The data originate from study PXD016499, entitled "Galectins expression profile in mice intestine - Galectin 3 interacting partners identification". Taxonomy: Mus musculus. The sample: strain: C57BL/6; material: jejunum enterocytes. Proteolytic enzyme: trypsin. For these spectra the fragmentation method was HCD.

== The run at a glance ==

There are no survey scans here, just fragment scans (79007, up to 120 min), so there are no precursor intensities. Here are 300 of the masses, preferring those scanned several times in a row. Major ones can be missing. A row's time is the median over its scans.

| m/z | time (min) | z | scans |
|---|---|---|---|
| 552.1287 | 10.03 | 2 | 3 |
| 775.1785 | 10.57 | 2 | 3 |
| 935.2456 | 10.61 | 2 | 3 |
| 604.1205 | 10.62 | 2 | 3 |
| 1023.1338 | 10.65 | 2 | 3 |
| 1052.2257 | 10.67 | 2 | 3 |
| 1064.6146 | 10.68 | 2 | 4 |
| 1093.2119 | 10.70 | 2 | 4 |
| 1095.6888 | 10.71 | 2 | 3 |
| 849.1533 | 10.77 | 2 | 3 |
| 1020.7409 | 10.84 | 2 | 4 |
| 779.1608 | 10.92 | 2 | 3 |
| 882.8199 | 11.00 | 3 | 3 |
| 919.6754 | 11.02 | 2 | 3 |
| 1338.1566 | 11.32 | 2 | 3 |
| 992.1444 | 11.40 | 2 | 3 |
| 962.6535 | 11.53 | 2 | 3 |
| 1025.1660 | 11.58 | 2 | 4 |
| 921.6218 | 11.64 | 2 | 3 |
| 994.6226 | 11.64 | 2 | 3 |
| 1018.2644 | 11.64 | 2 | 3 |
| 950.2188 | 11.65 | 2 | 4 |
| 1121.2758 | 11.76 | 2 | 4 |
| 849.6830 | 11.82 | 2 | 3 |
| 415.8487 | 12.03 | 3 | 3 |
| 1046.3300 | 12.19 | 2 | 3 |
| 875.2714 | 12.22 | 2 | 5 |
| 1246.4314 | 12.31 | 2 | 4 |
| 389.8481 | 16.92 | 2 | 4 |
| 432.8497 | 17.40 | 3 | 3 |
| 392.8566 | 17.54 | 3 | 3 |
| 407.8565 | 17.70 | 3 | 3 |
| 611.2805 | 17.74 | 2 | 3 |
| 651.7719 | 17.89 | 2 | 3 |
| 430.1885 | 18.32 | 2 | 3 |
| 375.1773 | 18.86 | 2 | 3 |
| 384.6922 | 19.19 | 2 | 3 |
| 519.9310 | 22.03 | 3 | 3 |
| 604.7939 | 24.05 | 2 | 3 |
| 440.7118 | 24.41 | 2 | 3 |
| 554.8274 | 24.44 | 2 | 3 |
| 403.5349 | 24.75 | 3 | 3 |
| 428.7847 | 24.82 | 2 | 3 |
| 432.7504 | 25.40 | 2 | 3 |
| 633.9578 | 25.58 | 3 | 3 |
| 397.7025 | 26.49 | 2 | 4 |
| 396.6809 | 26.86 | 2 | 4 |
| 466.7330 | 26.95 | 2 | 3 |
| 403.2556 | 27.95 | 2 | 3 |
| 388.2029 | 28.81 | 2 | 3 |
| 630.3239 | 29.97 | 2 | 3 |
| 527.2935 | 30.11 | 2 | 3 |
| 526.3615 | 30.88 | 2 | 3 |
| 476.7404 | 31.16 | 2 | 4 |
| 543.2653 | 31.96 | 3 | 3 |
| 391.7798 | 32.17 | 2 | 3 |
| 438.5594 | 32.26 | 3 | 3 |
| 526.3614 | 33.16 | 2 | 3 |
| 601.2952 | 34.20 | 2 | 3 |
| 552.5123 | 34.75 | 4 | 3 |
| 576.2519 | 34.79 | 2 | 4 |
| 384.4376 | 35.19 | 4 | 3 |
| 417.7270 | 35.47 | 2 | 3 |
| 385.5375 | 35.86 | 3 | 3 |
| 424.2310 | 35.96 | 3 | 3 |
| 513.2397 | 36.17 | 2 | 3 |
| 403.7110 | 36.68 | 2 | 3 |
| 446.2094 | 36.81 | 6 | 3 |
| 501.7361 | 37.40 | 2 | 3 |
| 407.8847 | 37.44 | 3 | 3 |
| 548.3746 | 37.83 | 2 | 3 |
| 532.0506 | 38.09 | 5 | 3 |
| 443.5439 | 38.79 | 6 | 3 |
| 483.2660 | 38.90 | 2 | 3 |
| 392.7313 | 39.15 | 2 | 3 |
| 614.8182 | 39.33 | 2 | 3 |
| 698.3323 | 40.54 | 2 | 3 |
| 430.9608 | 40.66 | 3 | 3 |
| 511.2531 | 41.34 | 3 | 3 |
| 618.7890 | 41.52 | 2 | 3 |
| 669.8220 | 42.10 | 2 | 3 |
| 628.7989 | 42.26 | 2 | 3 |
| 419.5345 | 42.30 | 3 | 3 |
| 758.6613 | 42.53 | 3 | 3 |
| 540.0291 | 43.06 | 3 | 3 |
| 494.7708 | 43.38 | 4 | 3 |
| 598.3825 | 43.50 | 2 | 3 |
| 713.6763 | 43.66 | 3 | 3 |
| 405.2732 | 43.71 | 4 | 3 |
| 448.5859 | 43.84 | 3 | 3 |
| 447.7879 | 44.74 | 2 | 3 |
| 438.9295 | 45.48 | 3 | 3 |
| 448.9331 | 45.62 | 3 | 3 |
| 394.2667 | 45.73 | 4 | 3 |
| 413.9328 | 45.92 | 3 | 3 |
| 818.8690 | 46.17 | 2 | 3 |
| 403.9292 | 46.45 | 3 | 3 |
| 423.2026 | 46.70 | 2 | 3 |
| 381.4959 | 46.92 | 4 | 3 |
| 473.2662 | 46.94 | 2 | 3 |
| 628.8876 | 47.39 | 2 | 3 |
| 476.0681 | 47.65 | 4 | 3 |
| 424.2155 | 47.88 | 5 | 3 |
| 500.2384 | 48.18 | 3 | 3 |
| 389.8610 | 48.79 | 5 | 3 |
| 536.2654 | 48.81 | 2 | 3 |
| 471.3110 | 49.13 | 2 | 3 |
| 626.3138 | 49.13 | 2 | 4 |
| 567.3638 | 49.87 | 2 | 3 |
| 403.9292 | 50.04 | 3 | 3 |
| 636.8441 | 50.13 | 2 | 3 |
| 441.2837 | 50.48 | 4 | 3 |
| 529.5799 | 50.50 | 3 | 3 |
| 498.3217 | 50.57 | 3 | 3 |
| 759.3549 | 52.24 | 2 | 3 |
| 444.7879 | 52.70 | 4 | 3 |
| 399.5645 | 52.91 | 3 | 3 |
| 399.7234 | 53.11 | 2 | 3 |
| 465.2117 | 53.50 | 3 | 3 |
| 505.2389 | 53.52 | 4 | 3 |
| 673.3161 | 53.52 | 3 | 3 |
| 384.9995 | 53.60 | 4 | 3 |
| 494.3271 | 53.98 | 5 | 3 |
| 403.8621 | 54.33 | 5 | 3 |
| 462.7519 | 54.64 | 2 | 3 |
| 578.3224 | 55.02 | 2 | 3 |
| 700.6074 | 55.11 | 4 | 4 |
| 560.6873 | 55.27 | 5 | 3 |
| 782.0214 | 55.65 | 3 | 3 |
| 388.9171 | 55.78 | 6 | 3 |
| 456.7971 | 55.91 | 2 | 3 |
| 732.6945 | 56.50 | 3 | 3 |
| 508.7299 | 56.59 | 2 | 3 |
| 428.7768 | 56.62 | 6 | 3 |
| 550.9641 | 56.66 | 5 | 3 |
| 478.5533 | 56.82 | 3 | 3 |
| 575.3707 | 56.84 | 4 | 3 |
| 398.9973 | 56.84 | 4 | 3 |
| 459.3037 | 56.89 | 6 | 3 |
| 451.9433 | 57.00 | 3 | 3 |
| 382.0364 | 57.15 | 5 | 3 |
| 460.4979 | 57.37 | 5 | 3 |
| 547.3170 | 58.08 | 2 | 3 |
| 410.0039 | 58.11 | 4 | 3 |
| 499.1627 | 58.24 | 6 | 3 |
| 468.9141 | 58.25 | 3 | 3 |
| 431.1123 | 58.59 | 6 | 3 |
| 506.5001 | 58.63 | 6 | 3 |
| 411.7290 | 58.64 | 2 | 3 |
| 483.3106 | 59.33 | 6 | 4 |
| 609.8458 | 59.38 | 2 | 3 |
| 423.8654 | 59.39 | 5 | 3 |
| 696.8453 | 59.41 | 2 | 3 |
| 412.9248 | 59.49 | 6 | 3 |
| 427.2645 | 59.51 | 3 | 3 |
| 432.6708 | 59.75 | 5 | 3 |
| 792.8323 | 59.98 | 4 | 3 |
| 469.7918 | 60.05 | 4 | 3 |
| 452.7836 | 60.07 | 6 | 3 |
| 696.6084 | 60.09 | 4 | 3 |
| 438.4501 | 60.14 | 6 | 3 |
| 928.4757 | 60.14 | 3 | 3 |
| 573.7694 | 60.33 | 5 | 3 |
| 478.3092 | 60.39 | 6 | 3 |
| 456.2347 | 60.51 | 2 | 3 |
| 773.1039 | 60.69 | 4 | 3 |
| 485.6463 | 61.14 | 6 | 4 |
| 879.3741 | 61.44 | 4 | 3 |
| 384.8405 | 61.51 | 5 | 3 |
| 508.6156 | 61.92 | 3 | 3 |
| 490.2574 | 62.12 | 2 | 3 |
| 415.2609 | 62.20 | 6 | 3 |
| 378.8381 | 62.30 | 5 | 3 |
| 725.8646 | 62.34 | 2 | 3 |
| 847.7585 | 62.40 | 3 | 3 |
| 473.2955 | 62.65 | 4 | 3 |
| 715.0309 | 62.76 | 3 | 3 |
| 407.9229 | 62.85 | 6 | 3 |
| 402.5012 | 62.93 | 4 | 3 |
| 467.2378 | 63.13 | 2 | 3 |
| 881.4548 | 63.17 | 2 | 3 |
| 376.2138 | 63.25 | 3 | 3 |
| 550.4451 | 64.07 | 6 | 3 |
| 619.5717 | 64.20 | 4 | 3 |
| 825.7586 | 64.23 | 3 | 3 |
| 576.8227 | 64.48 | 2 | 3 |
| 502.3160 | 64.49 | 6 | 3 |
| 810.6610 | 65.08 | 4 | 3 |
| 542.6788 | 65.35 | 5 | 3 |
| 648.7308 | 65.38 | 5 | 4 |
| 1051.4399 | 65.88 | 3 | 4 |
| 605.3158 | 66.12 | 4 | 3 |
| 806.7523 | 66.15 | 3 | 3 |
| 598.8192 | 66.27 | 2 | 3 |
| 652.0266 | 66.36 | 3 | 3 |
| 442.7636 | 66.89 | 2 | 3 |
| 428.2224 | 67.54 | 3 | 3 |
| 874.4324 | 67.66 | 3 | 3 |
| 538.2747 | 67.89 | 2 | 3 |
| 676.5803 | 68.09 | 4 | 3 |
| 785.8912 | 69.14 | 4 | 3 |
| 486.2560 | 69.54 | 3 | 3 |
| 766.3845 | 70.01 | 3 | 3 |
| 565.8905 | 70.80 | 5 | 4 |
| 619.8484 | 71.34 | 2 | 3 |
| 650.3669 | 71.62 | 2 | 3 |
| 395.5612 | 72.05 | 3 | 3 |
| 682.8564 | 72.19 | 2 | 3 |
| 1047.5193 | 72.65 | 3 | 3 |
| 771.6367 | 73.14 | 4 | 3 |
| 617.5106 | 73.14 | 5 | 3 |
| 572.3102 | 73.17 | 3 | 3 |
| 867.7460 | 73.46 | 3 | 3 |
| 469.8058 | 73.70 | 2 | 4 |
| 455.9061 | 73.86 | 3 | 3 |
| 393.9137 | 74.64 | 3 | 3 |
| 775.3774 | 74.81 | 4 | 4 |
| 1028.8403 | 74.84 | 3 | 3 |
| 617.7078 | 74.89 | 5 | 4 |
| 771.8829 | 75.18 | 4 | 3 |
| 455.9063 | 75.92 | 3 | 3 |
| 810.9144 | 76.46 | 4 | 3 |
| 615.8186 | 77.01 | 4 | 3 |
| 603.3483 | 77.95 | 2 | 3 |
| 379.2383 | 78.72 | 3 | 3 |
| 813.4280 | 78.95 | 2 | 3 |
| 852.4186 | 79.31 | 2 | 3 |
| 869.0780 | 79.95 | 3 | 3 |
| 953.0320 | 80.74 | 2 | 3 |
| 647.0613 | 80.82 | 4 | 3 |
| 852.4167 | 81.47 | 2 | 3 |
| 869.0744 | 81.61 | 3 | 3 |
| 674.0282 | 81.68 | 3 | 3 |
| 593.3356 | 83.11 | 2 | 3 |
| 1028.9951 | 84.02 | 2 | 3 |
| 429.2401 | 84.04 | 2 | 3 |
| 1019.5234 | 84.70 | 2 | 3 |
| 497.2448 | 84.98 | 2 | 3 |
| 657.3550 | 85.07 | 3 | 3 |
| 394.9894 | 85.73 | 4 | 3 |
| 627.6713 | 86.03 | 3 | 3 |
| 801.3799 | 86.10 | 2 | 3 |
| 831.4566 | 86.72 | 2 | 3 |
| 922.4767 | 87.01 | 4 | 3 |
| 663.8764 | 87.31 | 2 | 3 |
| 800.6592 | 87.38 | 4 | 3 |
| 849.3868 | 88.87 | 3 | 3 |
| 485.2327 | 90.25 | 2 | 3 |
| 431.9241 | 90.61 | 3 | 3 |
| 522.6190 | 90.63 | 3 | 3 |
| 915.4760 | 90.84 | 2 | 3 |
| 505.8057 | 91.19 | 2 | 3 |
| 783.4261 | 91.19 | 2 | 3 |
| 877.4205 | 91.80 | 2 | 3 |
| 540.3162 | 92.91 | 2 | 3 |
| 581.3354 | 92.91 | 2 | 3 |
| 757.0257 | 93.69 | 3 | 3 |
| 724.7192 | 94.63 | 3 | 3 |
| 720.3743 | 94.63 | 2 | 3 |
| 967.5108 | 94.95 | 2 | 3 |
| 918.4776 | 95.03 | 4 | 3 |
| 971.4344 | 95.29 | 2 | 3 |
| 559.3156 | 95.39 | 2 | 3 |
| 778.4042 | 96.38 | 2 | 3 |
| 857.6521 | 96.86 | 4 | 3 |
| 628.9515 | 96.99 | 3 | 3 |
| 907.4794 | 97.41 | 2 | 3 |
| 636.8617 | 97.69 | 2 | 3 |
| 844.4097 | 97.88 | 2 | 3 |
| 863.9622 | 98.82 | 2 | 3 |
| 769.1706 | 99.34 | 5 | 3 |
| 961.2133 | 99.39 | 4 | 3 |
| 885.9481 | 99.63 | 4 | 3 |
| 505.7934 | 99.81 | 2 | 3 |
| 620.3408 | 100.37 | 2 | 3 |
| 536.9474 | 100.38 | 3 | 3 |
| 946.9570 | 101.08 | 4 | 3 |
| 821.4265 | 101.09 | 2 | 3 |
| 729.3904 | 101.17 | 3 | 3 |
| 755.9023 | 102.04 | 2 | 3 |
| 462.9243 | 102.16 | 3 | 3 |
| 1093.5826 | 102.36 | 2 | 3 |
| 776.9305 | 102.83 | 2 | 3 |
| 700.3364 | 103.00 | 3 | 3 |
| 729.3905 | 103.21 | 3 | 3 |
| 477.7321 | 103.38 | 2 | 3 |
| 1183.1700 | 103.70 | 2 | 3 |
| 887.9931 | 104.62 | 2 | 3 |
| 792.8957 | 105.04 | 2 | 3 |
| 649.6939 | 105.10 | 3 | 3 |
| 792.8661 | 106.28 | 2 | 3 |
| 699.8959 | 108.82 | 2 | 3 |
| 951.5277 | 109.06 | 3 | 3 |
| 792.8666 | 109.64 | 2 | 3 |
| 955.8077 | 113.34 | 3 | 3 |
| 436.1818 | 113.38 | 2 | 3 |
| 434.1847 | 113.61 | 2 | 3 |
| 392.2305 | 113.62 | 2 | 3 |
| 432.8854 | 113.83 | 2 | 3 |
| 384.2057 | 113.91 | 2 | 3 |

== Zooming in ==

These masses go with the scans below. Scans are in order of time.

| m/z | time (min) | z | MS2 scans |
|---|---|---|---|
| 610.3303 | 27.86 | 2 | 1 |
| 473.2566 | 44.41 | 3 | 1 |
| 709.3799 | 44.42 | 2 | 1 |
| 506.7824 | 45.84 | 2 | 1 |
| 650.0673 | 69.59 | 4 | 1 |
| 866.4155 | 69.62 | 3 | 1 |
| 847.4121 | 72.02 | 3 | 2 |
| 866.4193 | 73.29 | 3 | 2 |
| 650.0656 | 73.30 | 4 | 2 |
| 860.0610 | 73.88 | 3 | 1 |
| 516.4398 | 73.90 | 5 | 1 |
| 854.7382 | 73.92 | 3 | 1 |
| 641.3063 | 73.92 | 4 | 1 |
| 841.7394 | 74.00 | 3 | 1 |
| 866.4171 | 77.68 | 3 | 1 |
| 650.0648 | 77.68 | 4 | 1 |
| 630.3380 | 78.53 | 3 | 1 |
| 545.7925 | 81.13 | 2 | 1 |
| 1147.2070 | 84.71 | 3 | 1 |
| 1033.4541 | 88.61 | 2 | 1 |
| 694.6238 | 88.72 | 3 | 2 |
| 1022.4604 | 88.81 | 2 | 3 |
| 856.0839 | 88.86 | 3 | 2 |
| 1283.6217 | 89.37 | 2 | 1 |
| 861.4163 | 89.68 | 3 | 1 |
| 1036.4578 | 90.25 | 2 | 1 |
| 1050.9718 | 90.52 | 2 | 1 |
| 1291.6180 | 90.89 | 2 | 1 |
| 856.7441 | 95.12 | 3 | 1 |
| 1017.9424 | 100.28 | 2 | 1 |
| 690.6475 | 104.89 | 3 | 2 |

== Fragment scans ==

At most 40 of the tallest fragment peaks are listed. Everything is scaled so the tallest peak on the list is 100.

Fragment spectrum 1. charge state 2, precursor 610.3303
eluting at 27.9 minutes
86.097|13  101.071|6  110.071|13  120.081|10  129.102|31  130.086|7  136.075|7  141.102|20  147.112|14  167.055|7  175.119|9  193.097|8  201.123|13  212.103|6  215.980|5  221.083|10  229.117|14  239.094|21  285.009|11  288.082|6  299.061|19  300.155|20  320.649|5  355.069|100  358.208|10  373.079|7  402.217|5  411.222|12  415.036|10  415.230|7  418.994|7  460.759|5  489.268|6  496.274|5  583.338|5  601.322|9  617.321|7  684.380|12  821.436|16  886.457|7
Peak identities: 175.119 [y1]; 684.380 [y6]; 821.436 [y7]; 411.222 [y7++]; 460.759 [y8++]; 496.274 [y9++]; 229.117 [b2]; 300.155 [b3]; 358.208 [y3-NH3]; 402.217 [y7-H2O++]; 201.123 [a2]; 601.322 [prec-H2O++]; 86.097 [imm L/I]; 110.071 [imm H]
ID: DLAVHTAHSLR - confident, 99%

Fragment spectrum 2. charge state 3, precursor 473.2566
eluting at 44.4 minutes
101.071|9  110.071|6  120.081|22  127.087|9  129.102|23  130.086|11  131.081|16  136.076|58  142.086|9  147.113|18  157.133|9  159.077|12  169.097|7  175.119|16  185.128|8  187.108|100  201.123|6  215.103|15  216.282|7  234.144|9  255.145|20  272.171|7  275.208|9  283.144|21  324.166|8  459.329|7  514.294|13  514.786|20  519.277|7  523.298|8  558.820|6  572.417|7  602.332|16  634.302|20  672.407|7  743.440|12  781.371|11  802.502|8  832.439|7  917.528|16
Peak identities: 147.113 [y1]; 275.208 [y2]; 459.329 [y4]; 572.417 [y5]; 802.502 [y7]; 917.528 [y8]; 523.298 [y9++]; 558.820 [y10++]; 602.332 [y11++]; 215.103 [b2]; 129.102 [y1-H2O]; 130.086 [y1-NH3]; 514.294 [y9-H2O++]; 514.786 [y9-NH3++]; 187.108 [a2]; 131.081 [SA-CO internal]; 157.133 [LA-CO internal]; 159.077 [SA internal]; 185.128 [LA internal]; 101.071 [imm Q]
ID: DVSAQDTELALKK - confident, 99%

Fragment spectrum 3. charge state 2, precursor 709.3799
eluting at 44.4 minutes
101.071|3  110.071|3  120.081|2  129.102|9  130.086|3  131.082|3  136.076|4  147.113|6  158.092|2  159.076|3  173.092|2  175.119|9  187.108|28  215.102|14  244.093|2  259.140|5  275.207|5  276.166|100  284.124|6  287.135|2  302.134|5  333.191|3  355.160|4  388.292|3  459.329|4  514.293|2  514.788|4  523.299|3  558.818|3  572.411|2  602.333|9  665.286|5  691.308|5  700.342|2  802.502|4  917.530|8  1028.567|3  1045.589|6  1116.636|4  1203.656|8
Same neutral mass as scan 2, at another charge and at about the same time. The peaks in common include scan 2's y2, y4, y5, y7, y8, y9++, y10++ and y11++.
Peak identities: 147.113 [y1]; 275.207 [y2]; 388.292 [y3]; 459.329 [y4]; 572.411 [y5]; 802.502 [y7]; 917.530 [y8]; 1045.589 [y9]; 523.299 [y9++]; 1116.636 [y10]; 558.818 [y10++]; 1203.656 [y11]; 602.333 [y11++]; 215.102 [b2]; 302.134 [b3]; 129.102 [y1-H2O]; 130.086 [y1-NH3]; 1028.567 [y9-NH3]; 514.293 [y9-H2O++]; 514.788 [y9-NH3++]; 284.124 [b3-H2O]; 355.160 [b4-H2O]; 187.108 [a2]; 131.082 [SA-CO internal]; 159.076 [SA internal]; 244.093 [QD internal]; 287.135 [SAQ internal]; 101.071 [imm Q]
ID: DVSAQDTELALKK - confident, 99%

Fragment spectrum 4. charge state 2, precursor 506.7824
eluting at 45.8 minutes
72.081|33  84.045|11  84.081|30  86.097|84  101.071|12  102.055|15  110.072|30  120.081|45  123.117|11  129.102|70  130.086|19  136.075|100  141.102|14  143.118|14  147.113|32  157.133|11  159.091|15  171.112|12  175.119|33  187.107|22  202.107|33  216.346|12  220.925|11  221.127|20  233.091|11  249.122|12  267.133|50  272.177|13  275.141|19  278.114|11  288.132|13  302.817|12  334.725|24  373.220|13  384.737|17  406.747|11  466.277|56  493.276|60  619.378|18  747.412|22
Peak identities: 175.119 [y1]; 272.177 [y2]; 466.277 [y4]; 249.122 [b2]; 747.412 [y7-NH3]; 288.132 [b3-H2O]; 221.127 [a2]; 84.045 [imm Q-NH3]; 86.097 [imm L/I]; 101.071 [imm Q]; 120.081 [imm F]
ID: FTGLQPPPR - confident, 99%

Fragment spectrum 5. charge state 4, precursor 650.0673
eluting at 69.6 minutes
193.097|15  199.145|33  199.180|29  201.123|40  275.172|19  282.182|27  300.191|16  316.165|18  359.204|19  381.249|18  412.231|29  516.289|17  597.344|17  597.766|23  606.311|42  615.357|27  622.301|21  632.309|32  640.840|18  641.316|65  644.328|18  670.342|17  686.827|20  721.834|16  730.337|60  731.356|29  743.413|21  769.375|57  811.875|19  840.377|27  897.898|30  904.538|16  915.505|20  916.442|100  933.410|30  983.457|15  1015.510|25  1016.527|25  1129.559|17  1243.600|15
Peak identities: 412.231 [y3]; 606.311 [y5]; 769.375 [y6]; 916.442 [y7]; 1015.510 [y8]; 1129.559 [y9]; 1243.600 [y10]; 622.301 [y10++]; 686.827 [y11++]; 730.337 [y12++]; 811.875 [y13++]; 840.377 [y14++]; 897.898 [y15++]; 933.410 [y16++]; 199.145 [b2]; 300.191 [b3]; 201.123 [y2-NH3]; 721.834 [y12-NH3++]; 282.182 [b3-H2O]; 381.249 [b4-H2O]; 615.357 [b6-H2O]
ID: VVTVFSVADGYSENNVFYGHH[+57.0215]AK - tentative, 60%; VVTVFSVADGYSENNVFYGH[+57.0215]HAK - doubtful, 5%; another sequence or form - doubtful, 35%
Positional isomers that this scan does not fully resolve.

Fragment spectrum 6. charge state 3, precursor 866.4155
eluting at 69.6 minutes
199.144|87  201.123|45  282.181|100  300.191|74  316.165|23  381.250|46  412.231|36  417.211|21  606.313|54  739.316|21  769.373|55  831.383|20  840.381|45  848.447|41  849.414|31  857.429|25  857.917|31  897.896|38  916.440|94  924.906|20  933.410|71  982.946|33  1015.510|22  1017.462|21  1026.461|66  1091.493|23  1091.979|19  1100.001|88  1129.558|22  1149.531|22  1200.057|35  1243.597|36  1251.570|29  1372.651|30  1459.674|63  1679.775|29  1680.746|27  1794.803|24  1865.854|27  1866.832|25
Peak identities: 412.231 [y3]; 606.313 [y5]; 769.373 [y6]; 916.440 [y7]; 1015.510 [y8]; 1129.558 [y9]; 1243.597 [y10]; 1372.651 [y11]; 1459.674 [y12]; 1679.775 [y14]; 840.381 [y14++]; 1794.803 [y15]; 897.896 [y15++]; 933.410 [y16++]; 982.946 [y17++]; 1026.461 [y18++]; 1100.001 [y19++]; 1149.531 [y20++]; 1200.057 [y21++]; 199.144 [b2]; 300.191 [b3]; 201.123 [y2-NH3]; 831.383 [y14-H2O++]; 924.906 [y16-NH3++]; 1017.462 [y18-H2O++]; 1091.493 [y19-NH3++]; 282.181 [b3-H2O]; 381.250 [b4-H2O]
ID: VVTVFSVADGYSENNVFYGHH[+57.0215]AK - leaning, 70%; another sequence or form - doubtful, 30%

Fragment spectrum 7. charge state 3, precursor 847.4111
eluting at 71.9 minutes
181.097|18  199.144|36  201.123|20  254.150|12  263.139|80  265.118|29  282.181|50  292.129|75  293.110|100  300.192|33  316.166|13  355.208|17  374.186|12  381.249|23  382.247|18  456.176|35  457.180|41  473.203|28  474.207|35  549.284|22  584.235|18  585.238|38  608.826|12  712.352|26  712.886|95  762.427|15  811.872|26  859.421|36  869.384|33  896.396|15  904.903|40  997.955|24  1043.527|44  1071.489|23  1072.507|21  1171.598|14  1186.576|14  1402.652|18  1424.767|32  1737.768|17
Peak identities: 355.208 [y3]; 549.284 [y5]; 712.352 [y6]; 859.421 [y7]; 1186.576 [y10]; 1402.652 [y12]; 811.872 [y14++]; 1737.768 [y15]; 869.384 [y15++]; 904.903 [y16++]; 997.955 [y18++]; 1071.489 [y19++]; 199.144 [b2]; 300.192 [b3]; 201.123 [y2-NH3]; 896.396 [y16-NH3++]; 282.181 [b3-H2O]; 381.249 [b4-H2O]
ID: VVTVFSVADGYSENNVFYGHHAK - confident, 99%

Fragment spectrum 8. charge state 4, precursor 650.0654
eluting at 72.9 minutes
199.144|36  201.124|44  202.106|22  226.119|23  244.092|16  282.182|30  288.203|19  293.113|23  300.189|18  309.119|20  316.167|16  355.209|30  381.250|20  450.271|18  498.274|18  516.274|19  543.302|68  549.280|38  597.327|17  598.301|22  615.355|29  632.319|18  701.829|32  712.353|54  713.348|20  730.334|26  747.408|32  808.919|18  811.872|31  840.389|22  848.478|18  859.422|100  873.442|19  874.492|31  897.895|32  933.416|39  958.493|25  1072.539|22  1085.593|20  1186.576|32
Peak identities: 355.209 [y3]; 712.353 [y6]; 859.422 [y7]; 958.493 [y8]; 1072.539 [y9]; 1186.576 [y10]; 701.829 [y12++]; 811.872 [y14++]; 897.895 [y15++]; 933.416 [y16++]; 199.144 [b2]; 300.189 [b3]; 201.124 [y2-NH3]; 282.182 [b3-H2O]; 381.250 [b4-H2O]; 615.355 [b6-H2O]; 244.092 [AD[+57.0215] internal]
ID: VVTVFSVAD[+57.0215]GYSENNVFYGHHAK - tentative, 45%; VVTVFSVADGYSE[+57.0215]NNVFYGHHAK - doubtful, 25%; another sequence or form - doubtful, 30%
Positional isomers that this scan does not fully resolve.

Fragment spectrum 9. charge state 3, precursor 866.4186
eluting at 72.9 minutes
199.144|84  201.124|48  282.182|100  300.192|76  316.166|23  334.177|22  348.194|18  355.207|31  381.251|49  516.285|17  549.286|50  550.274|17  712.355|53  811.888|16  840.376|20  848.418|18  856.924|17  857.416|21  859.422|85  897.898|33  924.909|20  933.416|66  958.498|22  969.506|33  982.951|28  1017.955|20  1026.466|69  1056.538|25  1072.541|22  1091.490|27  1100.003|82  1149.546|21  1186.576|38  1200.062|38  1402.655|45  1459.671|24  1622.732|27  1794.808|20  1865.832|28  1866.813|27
Peak identities: 355.207 [y3]; 549.286 [y5]; 712.355 [y6]; 859.422 [y7]; 958.498 [y8]; 1072.541 [y9]; 1186.576 [y10]; 1459.671 [y12]; 1622.732 [y13]; 840.376 [y14++]; 1794.808 [y15]; 897.898 [y15++]; 1865.832 [y16]; 933.416 [y16++]; 982.951 [y17++]; 1026.466 [y18++]; 1100.003 [y19++]; 1149.546 [y20++]; 1200.062 [y21++]; 199.144 [b2]; 300.192 [b3]; 201.124 [y2-NH3]; 924.909 [y16-NH3++]; 1017.955 [y18-NH3++]; 1091.490 [y19-NH3++]; 282.182 [b3-H2O]; 381.251 [b4-H2O]; 316.166 [VFS-H2O internal]; 334.177 [VFS internal]; 348.194 [TVF internal]
ID: VVTVFSVADGYSE[+57.0215]NNVFYGHHAK - doubtful, 35%; VVTVFSVAD[+57.0215]GYSENNVFYGHHAK - doubtful, 35%; another sequence or form - doubtful, 30%
Positional isomers that this scan does not fully resolve.

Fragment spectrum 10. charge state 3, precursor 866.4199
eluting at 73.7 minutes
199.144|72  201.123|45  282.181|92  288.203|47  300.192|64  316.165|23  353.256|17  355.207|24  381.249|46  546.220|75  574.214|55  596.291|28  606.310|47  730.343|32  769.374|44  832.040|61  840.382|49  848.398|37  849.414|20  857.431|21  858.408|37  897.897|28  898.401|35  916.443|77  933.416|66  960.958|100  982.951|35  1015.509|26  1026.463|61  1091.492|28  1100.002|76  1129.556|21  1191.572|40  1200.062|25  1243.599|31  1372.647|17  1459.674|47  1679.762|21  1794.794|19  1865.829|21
Against scan 7, this peptide measures about 57.03 Da heavier. Shared peaks include that scan's b2, b3 and y3. Shifted by that mass: scan 7's y5 to 606.310, y6 to 769.374, y7 to 916.443, y10 to 1243.599, y12 to 1459.674.
Peak identities: 355.207 [y3]; 606.310 [y5]; 769.374 [y6]; 916.443 [y7]; 1015.509 [y8]; 1129.556 [y9]; 1243.599 [y10]; 1372.647 [y11]; 1459.674 [y12]; 730.343 [y12++]; 1679.762 [y14]; 840.382 [y14++]; 1794.794 [y15]; 897.897 [y15++]; 1865.829 [y16]; 933.416 [y16++]; 982.951 [y17++]; 1026.463 [y18++]; 1100.002 [y19++]; 1200.062 [y21++]; 199.144 [b2]; 300.192 [b3]; 201.123 [y2-NH3]; 1091.492 [y19-NH3++]; 282.181 [b3-H2O]; 381.249 [b4-H2O]; 898.401 [y15++ iso1]
ID: VVTVFSVADGYSENNVFYGH[+57.0215]HAK - leaning, 65%; VVTVFSVADGYSENNVFYGHH[+57.0215]AK - doubtful, 5%; another sequence or form - doubtful, 30%
Positional isomers that this scan does not fully resolve.

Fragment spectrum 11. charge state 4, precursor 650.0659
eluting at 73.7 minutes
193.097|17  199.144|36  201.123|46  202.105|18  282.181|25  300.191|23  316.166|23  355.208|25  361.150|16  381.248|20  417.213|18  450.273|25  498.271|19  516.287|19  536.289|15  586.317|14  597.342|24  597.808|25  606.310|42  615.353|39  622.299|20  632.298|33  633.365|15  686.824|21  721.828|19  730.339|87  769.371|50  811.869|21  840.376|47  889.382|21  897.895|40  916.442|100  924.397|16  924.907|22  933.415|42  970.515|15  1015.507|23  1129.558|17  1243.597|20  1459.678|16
Against scan 7, the neutral mass is about 57.02 Da heavier. The peaks in common include that scan's b2, b3 and y3. Moved by the same mass: scan 7's y5 to 606.310, y6 to 769.371, y7 to 916.442, y10 to 1243.597, y12 to 1459.678.
Peak identities: 355.208 [y3]; 606.310 [y5]; 769.371 [y6]; 916.442 [y7]; 1015.507 [y8]; 1129.558 [y9]; 1243.597 [y10]; 622.299 [y10++]; 686.824 [y11++]; 1459.678 [y12]; 730.339 [y12++]; 811.869 [y13++]; 840.376 [y14++]; 897.895 [y15++]; 933.415 [y16++]; 199.144 [b2]; 300.191 [b3]; 633.365 [b6]; 201.123 [y2-NH3]; 721.828 [y12-NH3++]; 889.382 [y15-NH3++]; 924.397 [y16-H2O++]; 924.907 [y16-NH3++]; 282.181 [b3-H2O]; 381.248 [b4-H2O]; 615.353 [b6-H2O]
ID: VVTVFSVADGYSENNVFYGH[+57.0215]HAK - leaning, 65%; VVTVFSVADGYSENNVFYGHH[+57.0215]AK - doubtful, 5%; another sequence or form - doubtful, 30%
Positional isomers that this scan does not fully resolve.

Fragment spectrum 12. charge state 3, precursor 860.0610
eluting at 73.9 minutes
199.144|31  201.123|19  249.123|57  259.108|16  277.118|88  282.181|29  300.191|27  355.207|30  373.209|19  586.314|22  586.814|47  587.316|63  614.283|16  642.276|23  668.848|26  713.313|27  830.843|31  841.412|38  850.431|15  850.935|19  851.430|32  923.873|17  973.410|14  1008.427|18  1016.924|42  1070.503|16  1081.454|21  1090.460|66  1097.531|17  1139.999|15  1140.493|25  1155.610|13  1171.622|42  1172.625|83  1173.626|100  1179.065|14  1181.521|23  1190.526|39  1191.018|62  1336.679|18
Peak identities: 355.207 [y3]; 830.843 [y14++]; 923.873 [y16++]; 973.410 [y17++]; 1016.924 [y18++]; 1090.460 [y19++]; 1139.999 [y20++]; 1190.526 [y21++]; 199.144 [b2]; 300.191 [b3]; 201.123 [y2-NH3]; 1081.454 [y19-H2O++]; 1181.521 [y21-H2O++]; 282.181 [b3-H2O]; 1140.493 [y20++ iso1]; 1191.018 [y21++ iso1]
ID: VVTVFSVADGYSENNVFYGHHAK + a calcium ion in place of two protons (+37.947 Da) (site open) - tentative, 40%; another sequence or form - tentative, 60%

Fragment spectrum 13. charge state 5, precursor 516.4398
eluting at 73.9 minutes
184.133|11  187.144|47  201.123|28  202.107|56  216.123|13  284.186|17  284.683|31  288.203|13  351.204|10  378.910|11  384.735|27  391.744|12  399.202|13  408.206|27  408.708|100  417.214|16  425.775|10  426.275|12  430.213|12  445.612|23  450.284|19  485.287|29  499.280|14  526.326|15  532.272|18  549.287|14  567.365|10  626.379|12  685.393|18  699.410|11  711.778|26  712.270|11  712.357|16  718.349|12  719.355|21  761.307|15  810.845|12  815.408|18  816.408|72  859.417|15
Peak identities: 549.287 [y5]; 712.357 [y6]; 859.417 [y7]; 430.213 [y7++]; 201.123 [y2-NH3]; 532.272 [y5-NH3]
ID: VVTVFSVADGYSENNVFYGHHAK plus a calcium ion in place of two protons (+37.947 Da), site not determined - tentative, 40%; another sequence or form - tentative, 60%

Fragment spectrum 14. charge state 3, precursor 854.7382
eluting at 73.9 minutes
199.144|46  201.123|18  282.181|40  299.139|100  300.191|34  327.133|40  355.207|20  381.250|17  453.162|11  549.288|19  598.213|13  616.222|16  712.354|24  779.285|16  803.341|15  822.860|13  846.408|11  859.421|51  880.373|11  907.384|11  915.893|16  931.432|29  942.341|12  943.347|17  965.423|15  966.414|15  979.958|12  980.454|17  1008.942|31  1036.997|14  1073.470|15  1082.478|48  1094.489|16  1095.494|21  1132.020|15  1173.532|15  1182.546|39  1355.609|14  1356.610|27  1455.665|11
Peak identities: none
ID: unassigned

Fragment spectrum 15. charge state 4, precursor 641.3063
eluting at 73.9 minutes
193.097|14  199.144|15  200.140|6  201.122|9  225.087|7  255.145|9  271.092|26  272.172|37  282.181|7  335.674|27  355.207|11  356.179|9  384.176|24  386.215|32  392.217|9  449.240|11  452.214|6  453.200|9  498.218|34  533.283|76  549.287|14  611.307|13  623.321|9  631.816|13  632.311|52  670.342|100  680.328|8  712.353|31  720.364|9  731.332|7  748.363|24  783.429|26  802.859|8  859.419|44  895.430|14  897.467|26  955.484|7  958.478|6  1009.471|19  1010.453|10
Peak identities: 355.207 [y3]; 549.287 [y5]; 712.353 [y6]; 859.419 [y7]; 958.478 [y8]; 199.144 [b2]; 200.140 [y2-H2O]; 201.122 [y2-NH3]; 282.181 [b3-H2O]
ID: VVTVFSVADGYSENNVFYGHHAK + a sodium ion in place of a proton (+21.982 Da) (site open) - tentative, 40%; another sequence or form - tentative, 60%

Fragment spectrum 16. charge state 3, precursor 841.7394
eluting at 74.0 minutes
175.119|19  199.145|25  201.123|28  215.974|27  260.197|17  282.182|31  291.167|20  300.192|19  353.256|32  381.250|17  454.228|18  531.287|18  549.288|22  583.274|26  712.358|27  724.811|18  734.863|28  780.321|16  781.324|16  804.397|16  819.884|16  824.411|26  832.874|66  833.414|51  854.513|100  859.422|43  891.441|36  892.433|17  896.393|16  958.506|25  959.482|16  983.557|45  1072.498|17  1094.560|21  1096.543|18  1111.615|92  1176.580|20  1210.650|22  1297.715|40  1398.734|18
Peak identities: 549.288 [y5]; 712.358 [y6]; 859.422 [y7]; 896.393 [y16++]; 199.145 [b2]; 300.192 [b3]; 201.123 [y2-NH3]; 282.182 [b3-H2O]; 381.250 [b4-H2O]
ID: VVTVFSVADGYSENN[-17.0265]VFYGHHAK - doubtful, 20%; VVTVFSVADGYSEN[-17.0265]NVFYGHHAK - doubtful, 20%; another sequence or form - tentative, 60%
Positional isomers that this scan does not fully resolve.

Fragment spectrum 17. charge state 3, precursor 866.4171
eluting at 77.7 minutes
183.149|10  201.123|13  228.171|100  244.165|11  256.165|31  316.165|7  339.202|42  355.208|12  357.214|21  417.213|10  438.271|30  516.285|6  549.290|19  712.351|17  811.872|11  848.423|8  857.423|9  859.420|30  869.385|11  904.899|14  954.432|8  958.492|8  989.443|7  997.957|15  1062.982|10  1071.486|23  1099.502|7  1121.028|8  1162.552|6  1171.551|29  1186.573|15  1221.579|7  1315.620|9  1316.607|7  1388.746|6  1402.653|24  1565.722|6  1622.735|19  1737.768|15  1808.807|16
Compared with scan 7, the neutral mass is about 57.02 Da heavier. The peaks in common include scan 7's y10, y12, y14++, y15, y15++, y16++, y18++ and y19++. Moved by the same mass: that scan's b2 to 256.165, b3 to 357.214.
Peak identities: 355.208 [y3]; 549.290 [y5]; 712.351 [y6]; 859.420 [y7]; 958.492 [y8]; 1186.573 [y10]; 1315.620 [y11]; 1402.653 [y12]; 1565.722 [y13]; 1622.735 [y14]; 811.872 [y14++]; 1737.768 [y15]; 869.385 [y15++]; 1808.807 [y16]; 904.899 [y16++]; 954.432 [y17++]; 997.957 [y18++]; 1071.486 [y19++]; 1121.028 [y20++]; 1171.551 [y21++]; 256.165 [b2]; 357.214 [b3]; 201.123 [y2-NH3]; 989.443 [y18-NH3++]; 1062.982 [y19-NH3++]; 1162.552 [y21-H2O++]; 339.202 [b3-H2O]; 438.271 [b4-H2O]; 228.171 [a2]
ID: [+57.0215]-VVTVFSVADGYSENNVFYGHHAK - leaning, 70%; another sequence or form - doubtful, 30%

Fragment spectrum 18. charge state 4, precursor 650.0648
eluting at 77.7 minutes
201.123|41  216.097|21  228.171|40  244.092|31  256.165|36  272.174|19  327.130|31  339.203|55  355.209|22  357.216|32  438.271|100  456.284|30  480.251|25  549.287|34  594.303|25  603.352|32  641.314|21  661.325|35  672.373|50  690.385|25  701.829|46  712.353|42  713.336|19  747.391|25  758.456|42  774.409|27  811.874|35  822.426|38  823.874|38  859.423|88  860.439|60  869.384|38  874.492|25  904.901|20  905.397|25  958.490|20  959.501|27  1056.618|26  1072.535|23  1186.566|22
Against scan 7, this peptide measures about 57.02 Da heavier. The peaks in common include that scan's y3, y5, y6, y7, y10, y14++, y15++ and y16++. Moved by the same mass: scan 7's b2 to 256.165, b3 to 357.216.
Peak identities: 355.209 [y3]; 549.287 [y5]; 712.353 [y6]; 859.423 [y7]; 958.490 [y8]; 1072.535 [y9]; 1186.566 [y10]; 701.829 [y12++]; 811.874 [y14++]; 869.384 [y15++]; 904.901 [y16++]; 256.165 [b2]; 357.216 [b3]; 456.284 [b4]; 603.352 [b5]; 690.385 [b6]; 201.123 [y2-NH3]; 339.203 [b3-H2O]; 438.271 [b4-H2O]; 672.373 [b6-H2O]; 228.171 [a2]; 216.097 [EN-CO internal]; 244.092 [EN internal]; 905.397 [y16++ iso1]
ID: [+57.0215]-VVTVFSVADGYSENNVFYGHHAK - leaning, 70%; another sequence or form - doubtful, 30%

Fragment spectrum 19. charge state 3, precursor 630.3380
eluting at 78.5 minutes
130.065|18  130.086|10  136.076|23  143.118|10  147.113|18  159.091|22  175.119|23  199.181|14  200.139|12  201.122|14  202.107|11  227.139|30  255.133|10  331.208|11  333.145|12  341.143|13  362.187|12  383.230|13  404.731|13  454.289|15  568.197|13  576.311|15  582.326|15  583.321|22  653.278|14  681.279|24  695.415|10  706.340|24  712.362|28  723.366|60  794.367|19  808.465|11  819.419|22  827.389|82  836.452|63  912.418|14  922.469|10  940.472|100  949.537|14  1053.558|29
Peak identities: 147.113 [y1]; 583.321 [y5]; 712.362 [y6]; 827.389 [y7]; 940.472 [y8]; 1053.558 [y9]; 255.133 [b2]; 383.230 [b3]; 723.366 [b6]; 362.187 [b6++]; 836.452 [b7]; 949.537 [b8]; 130.086 [y1-NH3]; 922.469 [y8-H2O]; 706.340 [b6-NH3]; 819.419 [b7-NH3]; 227.139 [a2]; 341.143 [PEN internal]
ID: [+26.0157]-DLKPENILLDEEGHIK - fairly confident, 90%

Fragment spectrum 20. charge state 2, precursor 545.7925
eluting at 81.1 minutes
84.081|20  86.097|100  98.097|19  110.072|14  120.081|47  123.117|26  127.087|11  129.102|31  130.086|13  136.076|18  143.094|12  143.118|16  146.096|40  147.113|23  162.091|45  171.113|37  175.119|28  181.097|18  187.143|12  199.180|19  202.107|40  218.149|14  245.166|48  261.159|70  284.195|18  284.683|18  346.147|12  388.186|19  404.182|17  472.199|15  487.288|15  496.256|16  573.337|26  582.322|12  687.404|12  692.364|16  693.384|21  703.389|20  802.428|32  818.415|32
Peak identities: 147.113 [y1]; 218.149 [y2]; 687.404 [y6]; 802.428 [y7]; 404.182 [b3]; 129.102 [y1-H2O]; 130.086 [y1-NH3]; 98.097 [a1]; 261.159 [a2]; 84.081 [imm K-NH3]; 86.097 [imm L/I]; 136.076 [imm Y]
ID: [+26.0157]-VYDLNEIAK - leaning, 65%; another sequence or form - doubtful, 35%

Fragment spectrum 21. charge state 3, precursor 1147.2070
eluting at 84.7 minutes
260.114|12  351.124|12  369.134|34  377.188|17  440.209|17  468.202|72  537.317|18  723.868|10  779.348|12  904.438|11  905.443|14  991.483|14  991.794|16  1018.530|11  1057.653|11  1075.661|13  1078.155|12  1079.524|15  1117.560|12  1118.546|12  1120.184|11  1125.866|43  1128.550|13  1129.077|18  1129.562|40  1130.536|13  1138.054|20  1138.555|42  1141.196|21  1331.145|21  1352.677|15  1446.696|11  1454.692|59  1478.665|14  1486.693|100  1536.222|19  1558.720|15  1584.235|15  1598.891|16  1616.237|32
Peak identities: 537.317 [y9++]; 723.868 [y12++]; 1128.550 [y20++]; 1331.145 [y23++]; 1486.693 [y26++]; 1536.222 [y27++]; 1616.237 [y28++]; 369.134 [b3]; 468.202 [b4]; 779.348 [b7]; 1454.692 [y26-CH4SO++]; 351.124 [b3-H2O]; 440.209 [a4]; 1125.866 [prec-CH4SO+++]; 1141.196 [prec-H2O+++]
ID: HAC[+57.0215]VPVDFEEVHVSSNADEEDIRNAIM[+15.9949]AIR - tentative, 60%; another sequence or form - tentative, 40%

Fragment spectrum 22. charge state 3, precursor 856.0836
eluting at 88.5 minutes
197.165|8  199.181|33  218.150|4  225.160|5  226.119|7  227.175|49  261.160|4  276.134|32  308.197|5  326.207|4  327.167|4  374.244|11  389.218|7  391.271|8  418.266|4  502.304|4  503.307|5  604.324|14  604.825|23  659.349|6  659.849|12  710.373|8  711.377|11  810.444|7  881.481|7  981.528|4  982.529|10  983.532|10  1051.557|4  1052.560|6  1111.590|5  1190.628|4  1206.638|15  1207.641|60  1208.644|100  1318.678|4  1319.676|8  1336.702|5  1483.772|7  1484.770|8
Peak identities: none
ID: none found

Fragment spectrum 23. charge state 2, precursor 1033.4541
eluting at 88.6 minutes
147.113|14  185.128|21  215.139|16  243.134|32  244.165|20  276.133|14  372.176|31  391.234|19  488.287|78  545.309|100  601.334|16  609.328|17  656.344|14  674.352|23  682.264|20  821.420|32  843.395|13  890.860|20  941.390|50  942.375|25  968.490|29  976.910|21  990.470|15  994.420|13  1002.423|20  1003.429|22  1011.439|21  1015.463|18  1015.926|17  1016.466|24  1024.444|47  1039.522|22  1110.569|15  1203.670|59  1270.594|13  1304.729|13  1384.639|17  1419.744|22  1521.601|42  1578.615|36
Peak identities: 147.113 [y1]; 391.234 [y3]; 488.287 [y4]; 545.309 [y5]; 674.352 [y6]; 821.420 [y7]; 968.490 [y8]; 1039.522 [y9]; 1110.569 [y10]; 1270.594 [y11]; 1384.639 [y12]; 890.860 [y16++]; 941.390 [y17++]; 976.910 [y18++]; 185.128 [b2]; 682.264 [b7]; 1521.601 [b14]; 1578.615 [b15]; 656.344 [y6-H2O]; 1024.444 [prec-H2O++]
ID: LATGSDDNC[+57.0215]AAFFEGPPFK + a sodium ion in place of a proton (+21.982 Da) (site open) - fairly confident, 90%

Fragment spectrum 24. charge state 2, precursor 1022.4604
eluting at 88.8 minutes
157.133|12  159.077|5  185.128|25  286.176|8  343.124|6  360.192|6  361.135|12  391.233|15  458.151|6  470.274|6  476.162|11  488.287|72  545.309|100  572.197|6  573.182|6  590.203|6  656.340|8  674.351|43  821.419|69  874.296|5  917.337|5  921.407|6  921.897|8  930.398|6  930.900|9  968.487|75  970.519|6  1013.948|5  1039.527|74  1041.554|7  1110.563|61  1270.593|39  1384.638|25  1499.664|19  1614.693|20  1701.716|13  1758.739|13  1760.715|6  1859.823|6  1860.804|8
Against scan 23, this peptide measures about 21.99 Da lighter. Recurring here: scan 23's y5, y6, y7, y8, y9, y10, y11 and y12. Moved by the same mass, divided by the ion's charge: that scan's y17++ to 930.398.
Peak identities: 391.233 [y3]; 488.287 [y4]; 545.309 [y5]; 674.351 [y6]; 821.419 [y7]; 968.487 [y8]; 1039.527 [y9]; 1110.563 [y10]; 1270.593 [y11]; 1384.638 [y12]; 1499.664 [y13]; 1614.693 [y14]; 1701.716 [y15]; 1758.739 [y16]; 930.398 [y17++]; 185.128 [b2]; 286.176 [b3]; 470.274 [y4-H2O]; 656.340 [y6-H2O]; 917.337 [b9-NH3]; 157.133 [a2]; 1013.948 [prec-NH3++]; 159.077 [TG internal]; 361.135 [TGSD internal]; 930.900 [y17++ iso1]
ID: LATGSDDNC[+57.0215]AAFFEGPPFK - confident, 99%

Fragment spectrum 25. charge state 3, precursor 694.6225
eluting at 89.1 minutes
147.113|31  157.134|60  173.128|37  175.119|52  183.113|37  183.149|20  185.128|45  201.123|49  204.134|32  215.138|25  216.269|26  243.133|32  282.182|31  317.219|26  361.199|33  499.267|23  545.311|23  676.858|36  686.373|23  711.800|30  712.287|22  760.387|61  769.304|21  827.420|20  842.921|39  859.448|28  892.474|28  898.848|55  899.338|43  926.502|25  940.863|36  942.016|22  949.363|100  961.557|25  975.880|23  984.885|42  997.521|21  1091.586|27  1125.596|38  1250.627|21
Peak identities: none
ID: none found

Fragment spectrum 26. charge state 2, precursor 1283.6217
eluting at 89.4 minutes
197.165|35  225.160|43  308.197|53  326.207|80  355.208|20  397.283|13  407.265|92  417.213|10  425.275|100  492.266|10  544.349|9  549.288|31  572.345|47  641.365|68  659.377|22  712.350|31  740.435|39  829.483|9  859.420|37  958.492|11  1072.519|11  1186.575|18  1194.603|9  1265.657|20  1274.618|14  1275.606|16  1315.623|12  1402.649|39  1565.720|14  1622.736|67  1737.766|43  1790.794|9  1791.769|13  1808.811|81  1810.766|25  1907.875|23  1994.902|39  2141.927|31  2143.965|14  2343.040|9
Compared with scan 7, the neutral mass is about 26.02 Da heavier. The peaks in common include that scan's y3, y5, y6, y7, y10, y12 and y15. Shifted by that mass: that scan's b2 to 225.160, b3 to 326.207.
Peak identities: 355.208 [y3]; 492.266 [y4]; 549.288 [y5]; 712.350 [y6]; 859.420 [y7]; 958.492 [y8]; 1072.519 [y9]; 1186.575 [y10]; 1315.623 [y11]; 1402.649 [y12]; 1565.720 [y13]; 1622.736 [y14]; 1737.766 [y15]; 1808.811 [y16]; 1907.875 [y17]; 1994.902 [y18]; 225.160 [b2]; 326.207 [b3]; 425.275 [b4]; 572.345 [b5]; 659.377 [b6]; 829.483 [b8]; 1790.794 [y16-H2O]; 1791.769 [y16-NH3]; 308.197 [b3-H2O]; 407.265 [b4-H2O]; 641.365 [b6-H2O]; 740.435 [b7-H2O]; 197.165 [a2]; 397.283 [a4]; 544.349 [a5]; 1274.618 [prec-H2O++]
ID: [+26.0157]-VVTVFSVADGYSENNVFYGHHAK - fairly confident, 90%

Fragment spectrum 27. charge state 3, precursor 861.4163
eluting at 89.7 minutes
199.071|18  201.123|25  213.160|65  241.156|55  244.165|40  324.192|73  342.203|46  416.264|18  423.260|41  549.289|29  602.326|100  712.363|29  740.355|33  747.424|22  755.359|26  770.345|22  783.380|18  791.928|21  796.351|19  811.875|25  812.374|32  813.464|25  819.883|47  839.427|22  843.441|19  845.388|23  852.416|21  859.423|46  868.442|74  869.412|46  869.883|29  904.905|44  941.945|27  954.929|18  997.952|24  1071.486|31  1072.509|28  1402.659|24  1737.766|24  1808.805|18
Compared with scan 7, the neutral mass is about 42.02 Da heavier. The peaks in common include scan 7's y5, y7, y12, y14++, y15, y16++, y18++ and y19++. Moved by the same mass: that scan's b2 to 241.156, b3 to 342.203.
Peak identities: 549.289 [y5]; 859.423 [y7]; 1402.659 [y12]; 811.875 [y14++]; 1737.766 [y15]; 1808.805 [y16]; 904.905 [y16++]; 997.952 [y18++]; 1071.486 [y19++]; 241.156 [b2]; 342.203 [b3]; 201.123 [y2-NH3]; 324.192 [b3-H2O]; 423.260 [b4-H2O]; 213.160 [a2]; 812.374 [y14++ iso1]
ID: [+42.0106]-VVTVFSVADGYSENNVFYGHHAK - leaning, 80%; another sequence or form - doubtful, 20%

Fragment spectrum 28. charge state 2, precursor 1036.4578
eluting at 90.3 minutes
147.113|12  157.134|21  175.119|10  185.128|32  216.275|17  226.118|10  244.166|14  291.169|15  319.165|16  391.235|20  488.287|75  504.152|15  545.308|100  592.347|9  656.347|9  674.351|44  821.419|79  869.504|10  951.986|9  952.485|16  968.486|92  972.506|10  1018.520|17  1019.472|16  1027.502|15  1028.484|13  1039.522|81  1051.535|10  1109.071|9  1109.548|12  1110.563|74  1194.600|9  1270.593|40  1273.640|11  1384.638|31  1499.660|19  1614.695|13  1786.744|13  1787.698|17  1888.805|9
Compared with scan 24, the neutral mass is about 27.99 Da heavier. The peaks in common include that scan's y7, y8, y9, y10, y11, y12, y13 and y14. Shifted by that mass: scan 24's y16 to 1786.744.
Peak identities: 147.113 [y1]; 391.235 [y3]; 488.287 [y4]; 545.308 [y5]; 674.351 [y6]; 821.419 [y7]; 968.486 [y8]; 1039.522 [y9]; 1110.563 [y10]; 1270.593 [y11]; 1384.638 [y12]; 1499.660 [y13]; 1614.695 [y14]; 1786.744 [y16]; 185.128 [b2]; 656.347 [y6-H2O]; 157.134 [a2]
ID: LATGS[+27.9949]DDNC[+57.0215]AAFFEGPPFK - fairly confident, 85%; another sequence or form - doubtful, 15%

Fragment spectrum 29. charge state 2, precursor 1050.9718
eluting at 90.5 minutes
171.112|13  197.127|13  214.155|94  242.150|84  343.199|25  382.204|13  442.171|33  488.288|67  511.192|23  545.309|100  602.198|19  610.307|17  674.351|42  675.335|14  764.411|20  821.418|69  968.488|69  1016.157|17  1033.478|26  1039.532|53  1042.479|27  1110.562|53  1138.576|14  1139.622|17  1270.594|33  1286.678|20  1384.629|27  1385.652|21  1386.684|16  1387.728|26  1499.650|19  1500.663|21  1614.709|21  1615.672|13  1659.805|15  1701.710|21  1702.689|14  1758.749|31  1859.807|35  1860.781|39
Relative to scan 24, this peptide measures about 57.02 Da heavier. Shared peaks include that scan's y9, y10, y11, y12, y13, y14, y15 and y16. Moved by the same mass: scan 24's b2 to 242.150, b3 to 343.199.
Peak identities: 488.288 [y4]; 545.309 [y5]; 674.351 [y6]; 821.418 [y7]; 968.488 [y8]; 1039.532 [y9]; 1110.562 [y10]; 1270.594 [y11]; 1384.629 [y12]; 1499.650 [y13]; 1614.709 [y14]; 1701.710 [y15]; 1758.749 [y16]; 1859.807 [y17]; 171.112 [b1]; 242.150 [b2]; 343.199 [b3]; 382.204 [b4-H2O]; 214.155 [a2]; 1500.663 [y13 iso1]
ID: [+57.0215]-LATGSDDNC[+57.0215]AAFFEGPPFK - leaning, 75%; another sequence or form - doubtful, 25%

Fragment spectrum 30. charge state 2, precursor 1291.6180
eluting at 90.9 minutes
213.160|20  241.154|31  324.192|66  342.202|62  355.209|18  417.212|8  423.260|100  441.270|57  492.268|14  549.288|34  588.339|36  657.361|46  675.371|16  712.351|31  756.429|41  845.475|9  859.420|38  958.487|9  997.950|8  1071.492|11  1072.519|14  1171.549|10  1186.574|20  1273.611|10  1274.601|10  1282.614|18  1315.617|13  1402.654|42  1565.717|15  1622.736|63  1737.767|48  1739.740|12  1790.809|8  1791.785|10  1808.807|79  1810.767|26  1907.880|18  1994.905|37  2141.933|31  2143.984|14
Relative to scan 7, the neutral mass is about 42.01 Da heavier. Shared peaks include scan 7's y5, y6, y7, y10, y12, y15, y18++ and y19++. Shifted by that mass: that scan's b2 to 241.154, b3 to 342.202.
Peak identities: 355.209 [y3]; 492.268 [y4]; 549.288 [y5]; 712.351 [y6]; 859.420 [y7]; 958.487 [y8]; 1072.519 [y9]; 1186.574 [y10]; 1315.617 [y11]; 1402.654 [y12]; 1565.717 [y13]; 1622.736 [y14]; 1737.767 [y15]; 1808.807 [y16]; 1907.880 [y17]; 1994.905 [y18]; 997.950 [y18++]; 1071.492 [y19++]; 1171.549 [y21++]; 241.154 [b2]; 342.202 [b3]; 441.270 [b4]; 588.339 [b5]; 675.371 [b6]; 845.475 [b8]; 1791.785 [y16-NH3]; 324.192 [b3-H2O]; 423.260 [b4-H2O]; 657.361 [b6-H2O]; 756.429 [b7-H2O]; 213.160 [a2]; 1282.614 [prec-H2O++]
ID: [+42.0106]-VVTVFSVADGYSENNVFYGHHAK - fairly confident, 90%

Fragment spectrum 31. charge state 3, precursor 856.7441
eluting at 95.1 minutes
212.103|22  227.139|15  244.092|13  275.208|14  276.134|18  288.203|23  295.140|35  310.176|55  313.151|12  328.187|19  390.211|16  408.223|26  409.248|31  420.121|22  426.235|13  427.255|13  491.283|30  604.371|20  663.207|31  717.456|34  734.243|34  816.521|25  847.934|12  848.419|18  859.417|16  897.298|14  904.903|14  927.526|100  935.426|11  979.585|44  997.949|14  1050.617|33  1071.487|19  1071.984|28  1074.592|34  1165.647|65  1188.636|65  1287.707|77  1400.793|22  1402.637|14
Peak identities: 859.417 [y7]; 1402.637 [y12]; 904.903 [y16++]; 997.949 [y18++]; 1071.487 [y19++]; 227.139 [b2]; 328.187 [b3]; 427.255 [b4]; 310.176 [b3-H2O]; 409.248 [b4-H2O]; 1071.984 [y19++ iso1]
ID: [+27.9949]-VVTVFSVADGYSENNVFYGHHAK - doubtful, 35%; another sequence or form - leaning, 65%

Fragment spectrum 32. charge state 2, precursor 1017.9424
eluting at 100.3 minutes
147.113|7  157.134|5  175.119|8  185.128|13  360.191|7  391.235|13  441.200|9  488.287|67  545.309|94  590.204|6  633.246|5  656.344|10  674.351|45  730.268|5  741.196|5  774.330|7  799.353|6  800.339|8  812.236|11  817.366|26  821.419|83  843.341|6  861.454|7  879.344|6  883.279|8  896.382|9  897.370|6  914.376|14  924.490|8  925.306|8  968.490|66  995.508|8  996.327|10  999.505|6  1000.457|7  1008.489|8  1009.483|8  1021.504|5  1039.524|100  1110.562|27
Compared with scan 24, the neutral mass is about 9.04 Da lighter. Recurring here: that scan's y3, y4, y5, y6, y7, y8, y9 and y10.
Peak identities: 147.113 [y1]; 391.235 [y3]; 488.287 [y4]; 545.309 [y5]; 674.351 [y6]; 821.419 [y7]; 968.490 [y8]; 1039.524 [y9]; 1110.562 [y10]; 185.128 [b2]; 774.330 [b8]; 656.344 [y6-H2O]; 157.134 [a2]
ID: LATGSDDNC[+47.9847]AAFFEGPPFK - fairly confident, 85%; another sequence or form - doubtful, 15%

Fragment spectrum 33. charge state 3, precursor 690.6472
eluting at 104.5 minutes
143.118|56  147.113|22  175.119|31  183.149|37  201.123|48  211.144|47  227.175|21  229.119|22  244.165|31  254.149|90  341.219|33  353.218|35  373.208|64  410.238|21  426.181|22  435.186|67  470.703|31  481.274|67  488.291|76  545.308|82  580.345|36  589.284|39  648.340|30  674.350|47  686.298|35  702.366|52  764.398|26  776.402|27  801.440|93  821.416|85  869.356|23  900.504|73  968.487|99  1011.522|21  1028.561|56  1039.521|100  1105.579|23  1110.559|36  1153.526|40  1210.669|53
Relative to scan 24, the neutral mass is about 26.01 Da heavier. Shared peaks include that scan's y4, y5, y6, y7, y8, y9 and y10. Moved by the same mass: scan 24's b2 to 211.144.
Peak identities: 147.113 [y1]; 488.291 [y4]; 545.308 [y5]; 674.350 [y6]; 821.416 [y7]; 968.487 [y8]; 1039.521 [y9]; 1110.559 [y10]; 211.144 [b2]; 686.298 [b7]; 183.149 [a2]
ID: [+26.0157]-LATGSDDNC[+57.0215]AAFFEGPPFK - leaning, 80%; another sequence or form - doubtful, 20%

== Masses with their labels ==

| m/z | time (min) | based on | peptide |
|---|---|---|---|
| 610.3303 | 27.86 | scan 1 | DLAVHTAHSLR |
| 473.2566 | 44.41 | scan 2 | DVSAQDTELALKK |
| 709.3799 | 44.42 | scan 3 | DVSAQDTELALKK |
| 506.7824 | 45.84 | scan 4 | FTGLQPPPR |
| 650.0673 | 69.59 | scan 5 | VVTVFSVADGYSENNVFYGHH[+57.0215]AK (uncertain) |
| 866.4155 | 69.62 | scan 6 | VVTVFSVADGYSENNVFYGHH[+57.0215]AK (uncertain) |
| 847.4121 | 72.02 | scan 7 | VVTVFSVADGYSENNVFYGHHAK |
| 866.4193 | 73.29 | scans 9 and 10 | VVTVFSVADGYSENNVFYGH[+57.0215]HAK (uncertain) |
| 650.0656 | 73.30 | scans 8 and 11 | VVTVFSVADGYSENNVFYGH[+57.0215]HAK (uncertain) |
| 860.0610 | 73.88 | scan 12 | VVTVFSVADGYSENNVFYGHHAK, carrying a calcium ion in place of two protons (+37.947 Da) at an undetermined site (only a guess) |
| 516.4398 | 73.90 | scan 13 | VVTVFSVADGYSENNVFYGHHAK plus a calcium ion in place of two protons (+37.947 Da), site not determined (only a guess) |
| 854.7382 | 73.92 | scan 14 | unlabelled |
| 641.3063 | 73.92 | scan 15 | VVTVFSVADGYSENNVFYGHHAK with a sodium ion in place of a proton (+21.982 Da); the site is not settled (only a guess) |
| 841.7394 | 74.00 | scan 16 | VVTVFSVADGYSENN[-17.0265]VFYGHHAK (only a guess) |
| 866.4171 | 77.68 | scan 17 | [+57.0215]-VVTVFSVADGYSENNVFYGHHAK (uncertain) |
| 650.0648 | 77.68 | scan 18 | [+57.0215]-VVTVFSVADGYSENNVFYGHHAK (uncertain) |
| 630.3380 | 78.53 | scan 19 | [+26.0157]-DLKPENILLDEEGHIK |
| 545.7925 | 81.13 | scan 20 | [+26.0157]-VYDLNEIAK (uncertain) |
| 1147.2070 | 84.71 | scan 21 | HAC[+57.0215]VPVDFEEVHVSSNADEEDIRNAIM[+15.9949]AIR (uncertain) |
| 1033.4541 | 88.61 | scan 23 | LATGSDDNC[+57.0215]AAFFEGPPFK with a sodium ion in place of a proton (+21.982 Da) (unlocalised) |
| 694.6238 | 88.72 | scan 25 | unlabelled |
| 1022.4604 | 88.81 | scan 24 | LATGSDDNC[+57.0215]AAFFEGPPFK |
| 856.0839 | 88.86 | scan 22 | unlabelled |
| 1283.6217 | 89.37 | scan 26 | [+26.0157]-VVTVFSVADGYSENNVFYGHHAK |
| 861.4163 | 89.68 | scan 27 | [+42.0106]-VVTVFSVADGYSENNVFYGHHAK (uncertain) |
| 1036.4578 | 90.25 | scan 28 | LATGS[+27.9949]DDNC[+57.0215]AAFFEGPPFK |
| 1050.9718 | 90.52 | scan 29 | [+57.0215]-LATGSDDNC[+57.0215]AAFFEGPPFK (uncertain) |
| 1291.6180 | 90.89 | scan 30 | [+42.0106]-VVTVFSVADGYSENNVFYGHHAK |
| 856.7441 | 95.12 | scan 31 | [+27.9949]-VVTVFSVADGYSENNVFYGHHAK (only a guess) |
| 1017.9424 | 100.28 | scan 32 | LATGSDDNC[+47.9847]AAFFEGPPFK |
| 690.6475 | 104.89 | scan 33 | [+26.0157]-LATGSDDNC[+57.0215]AAFFEGPPFK (uncertain) |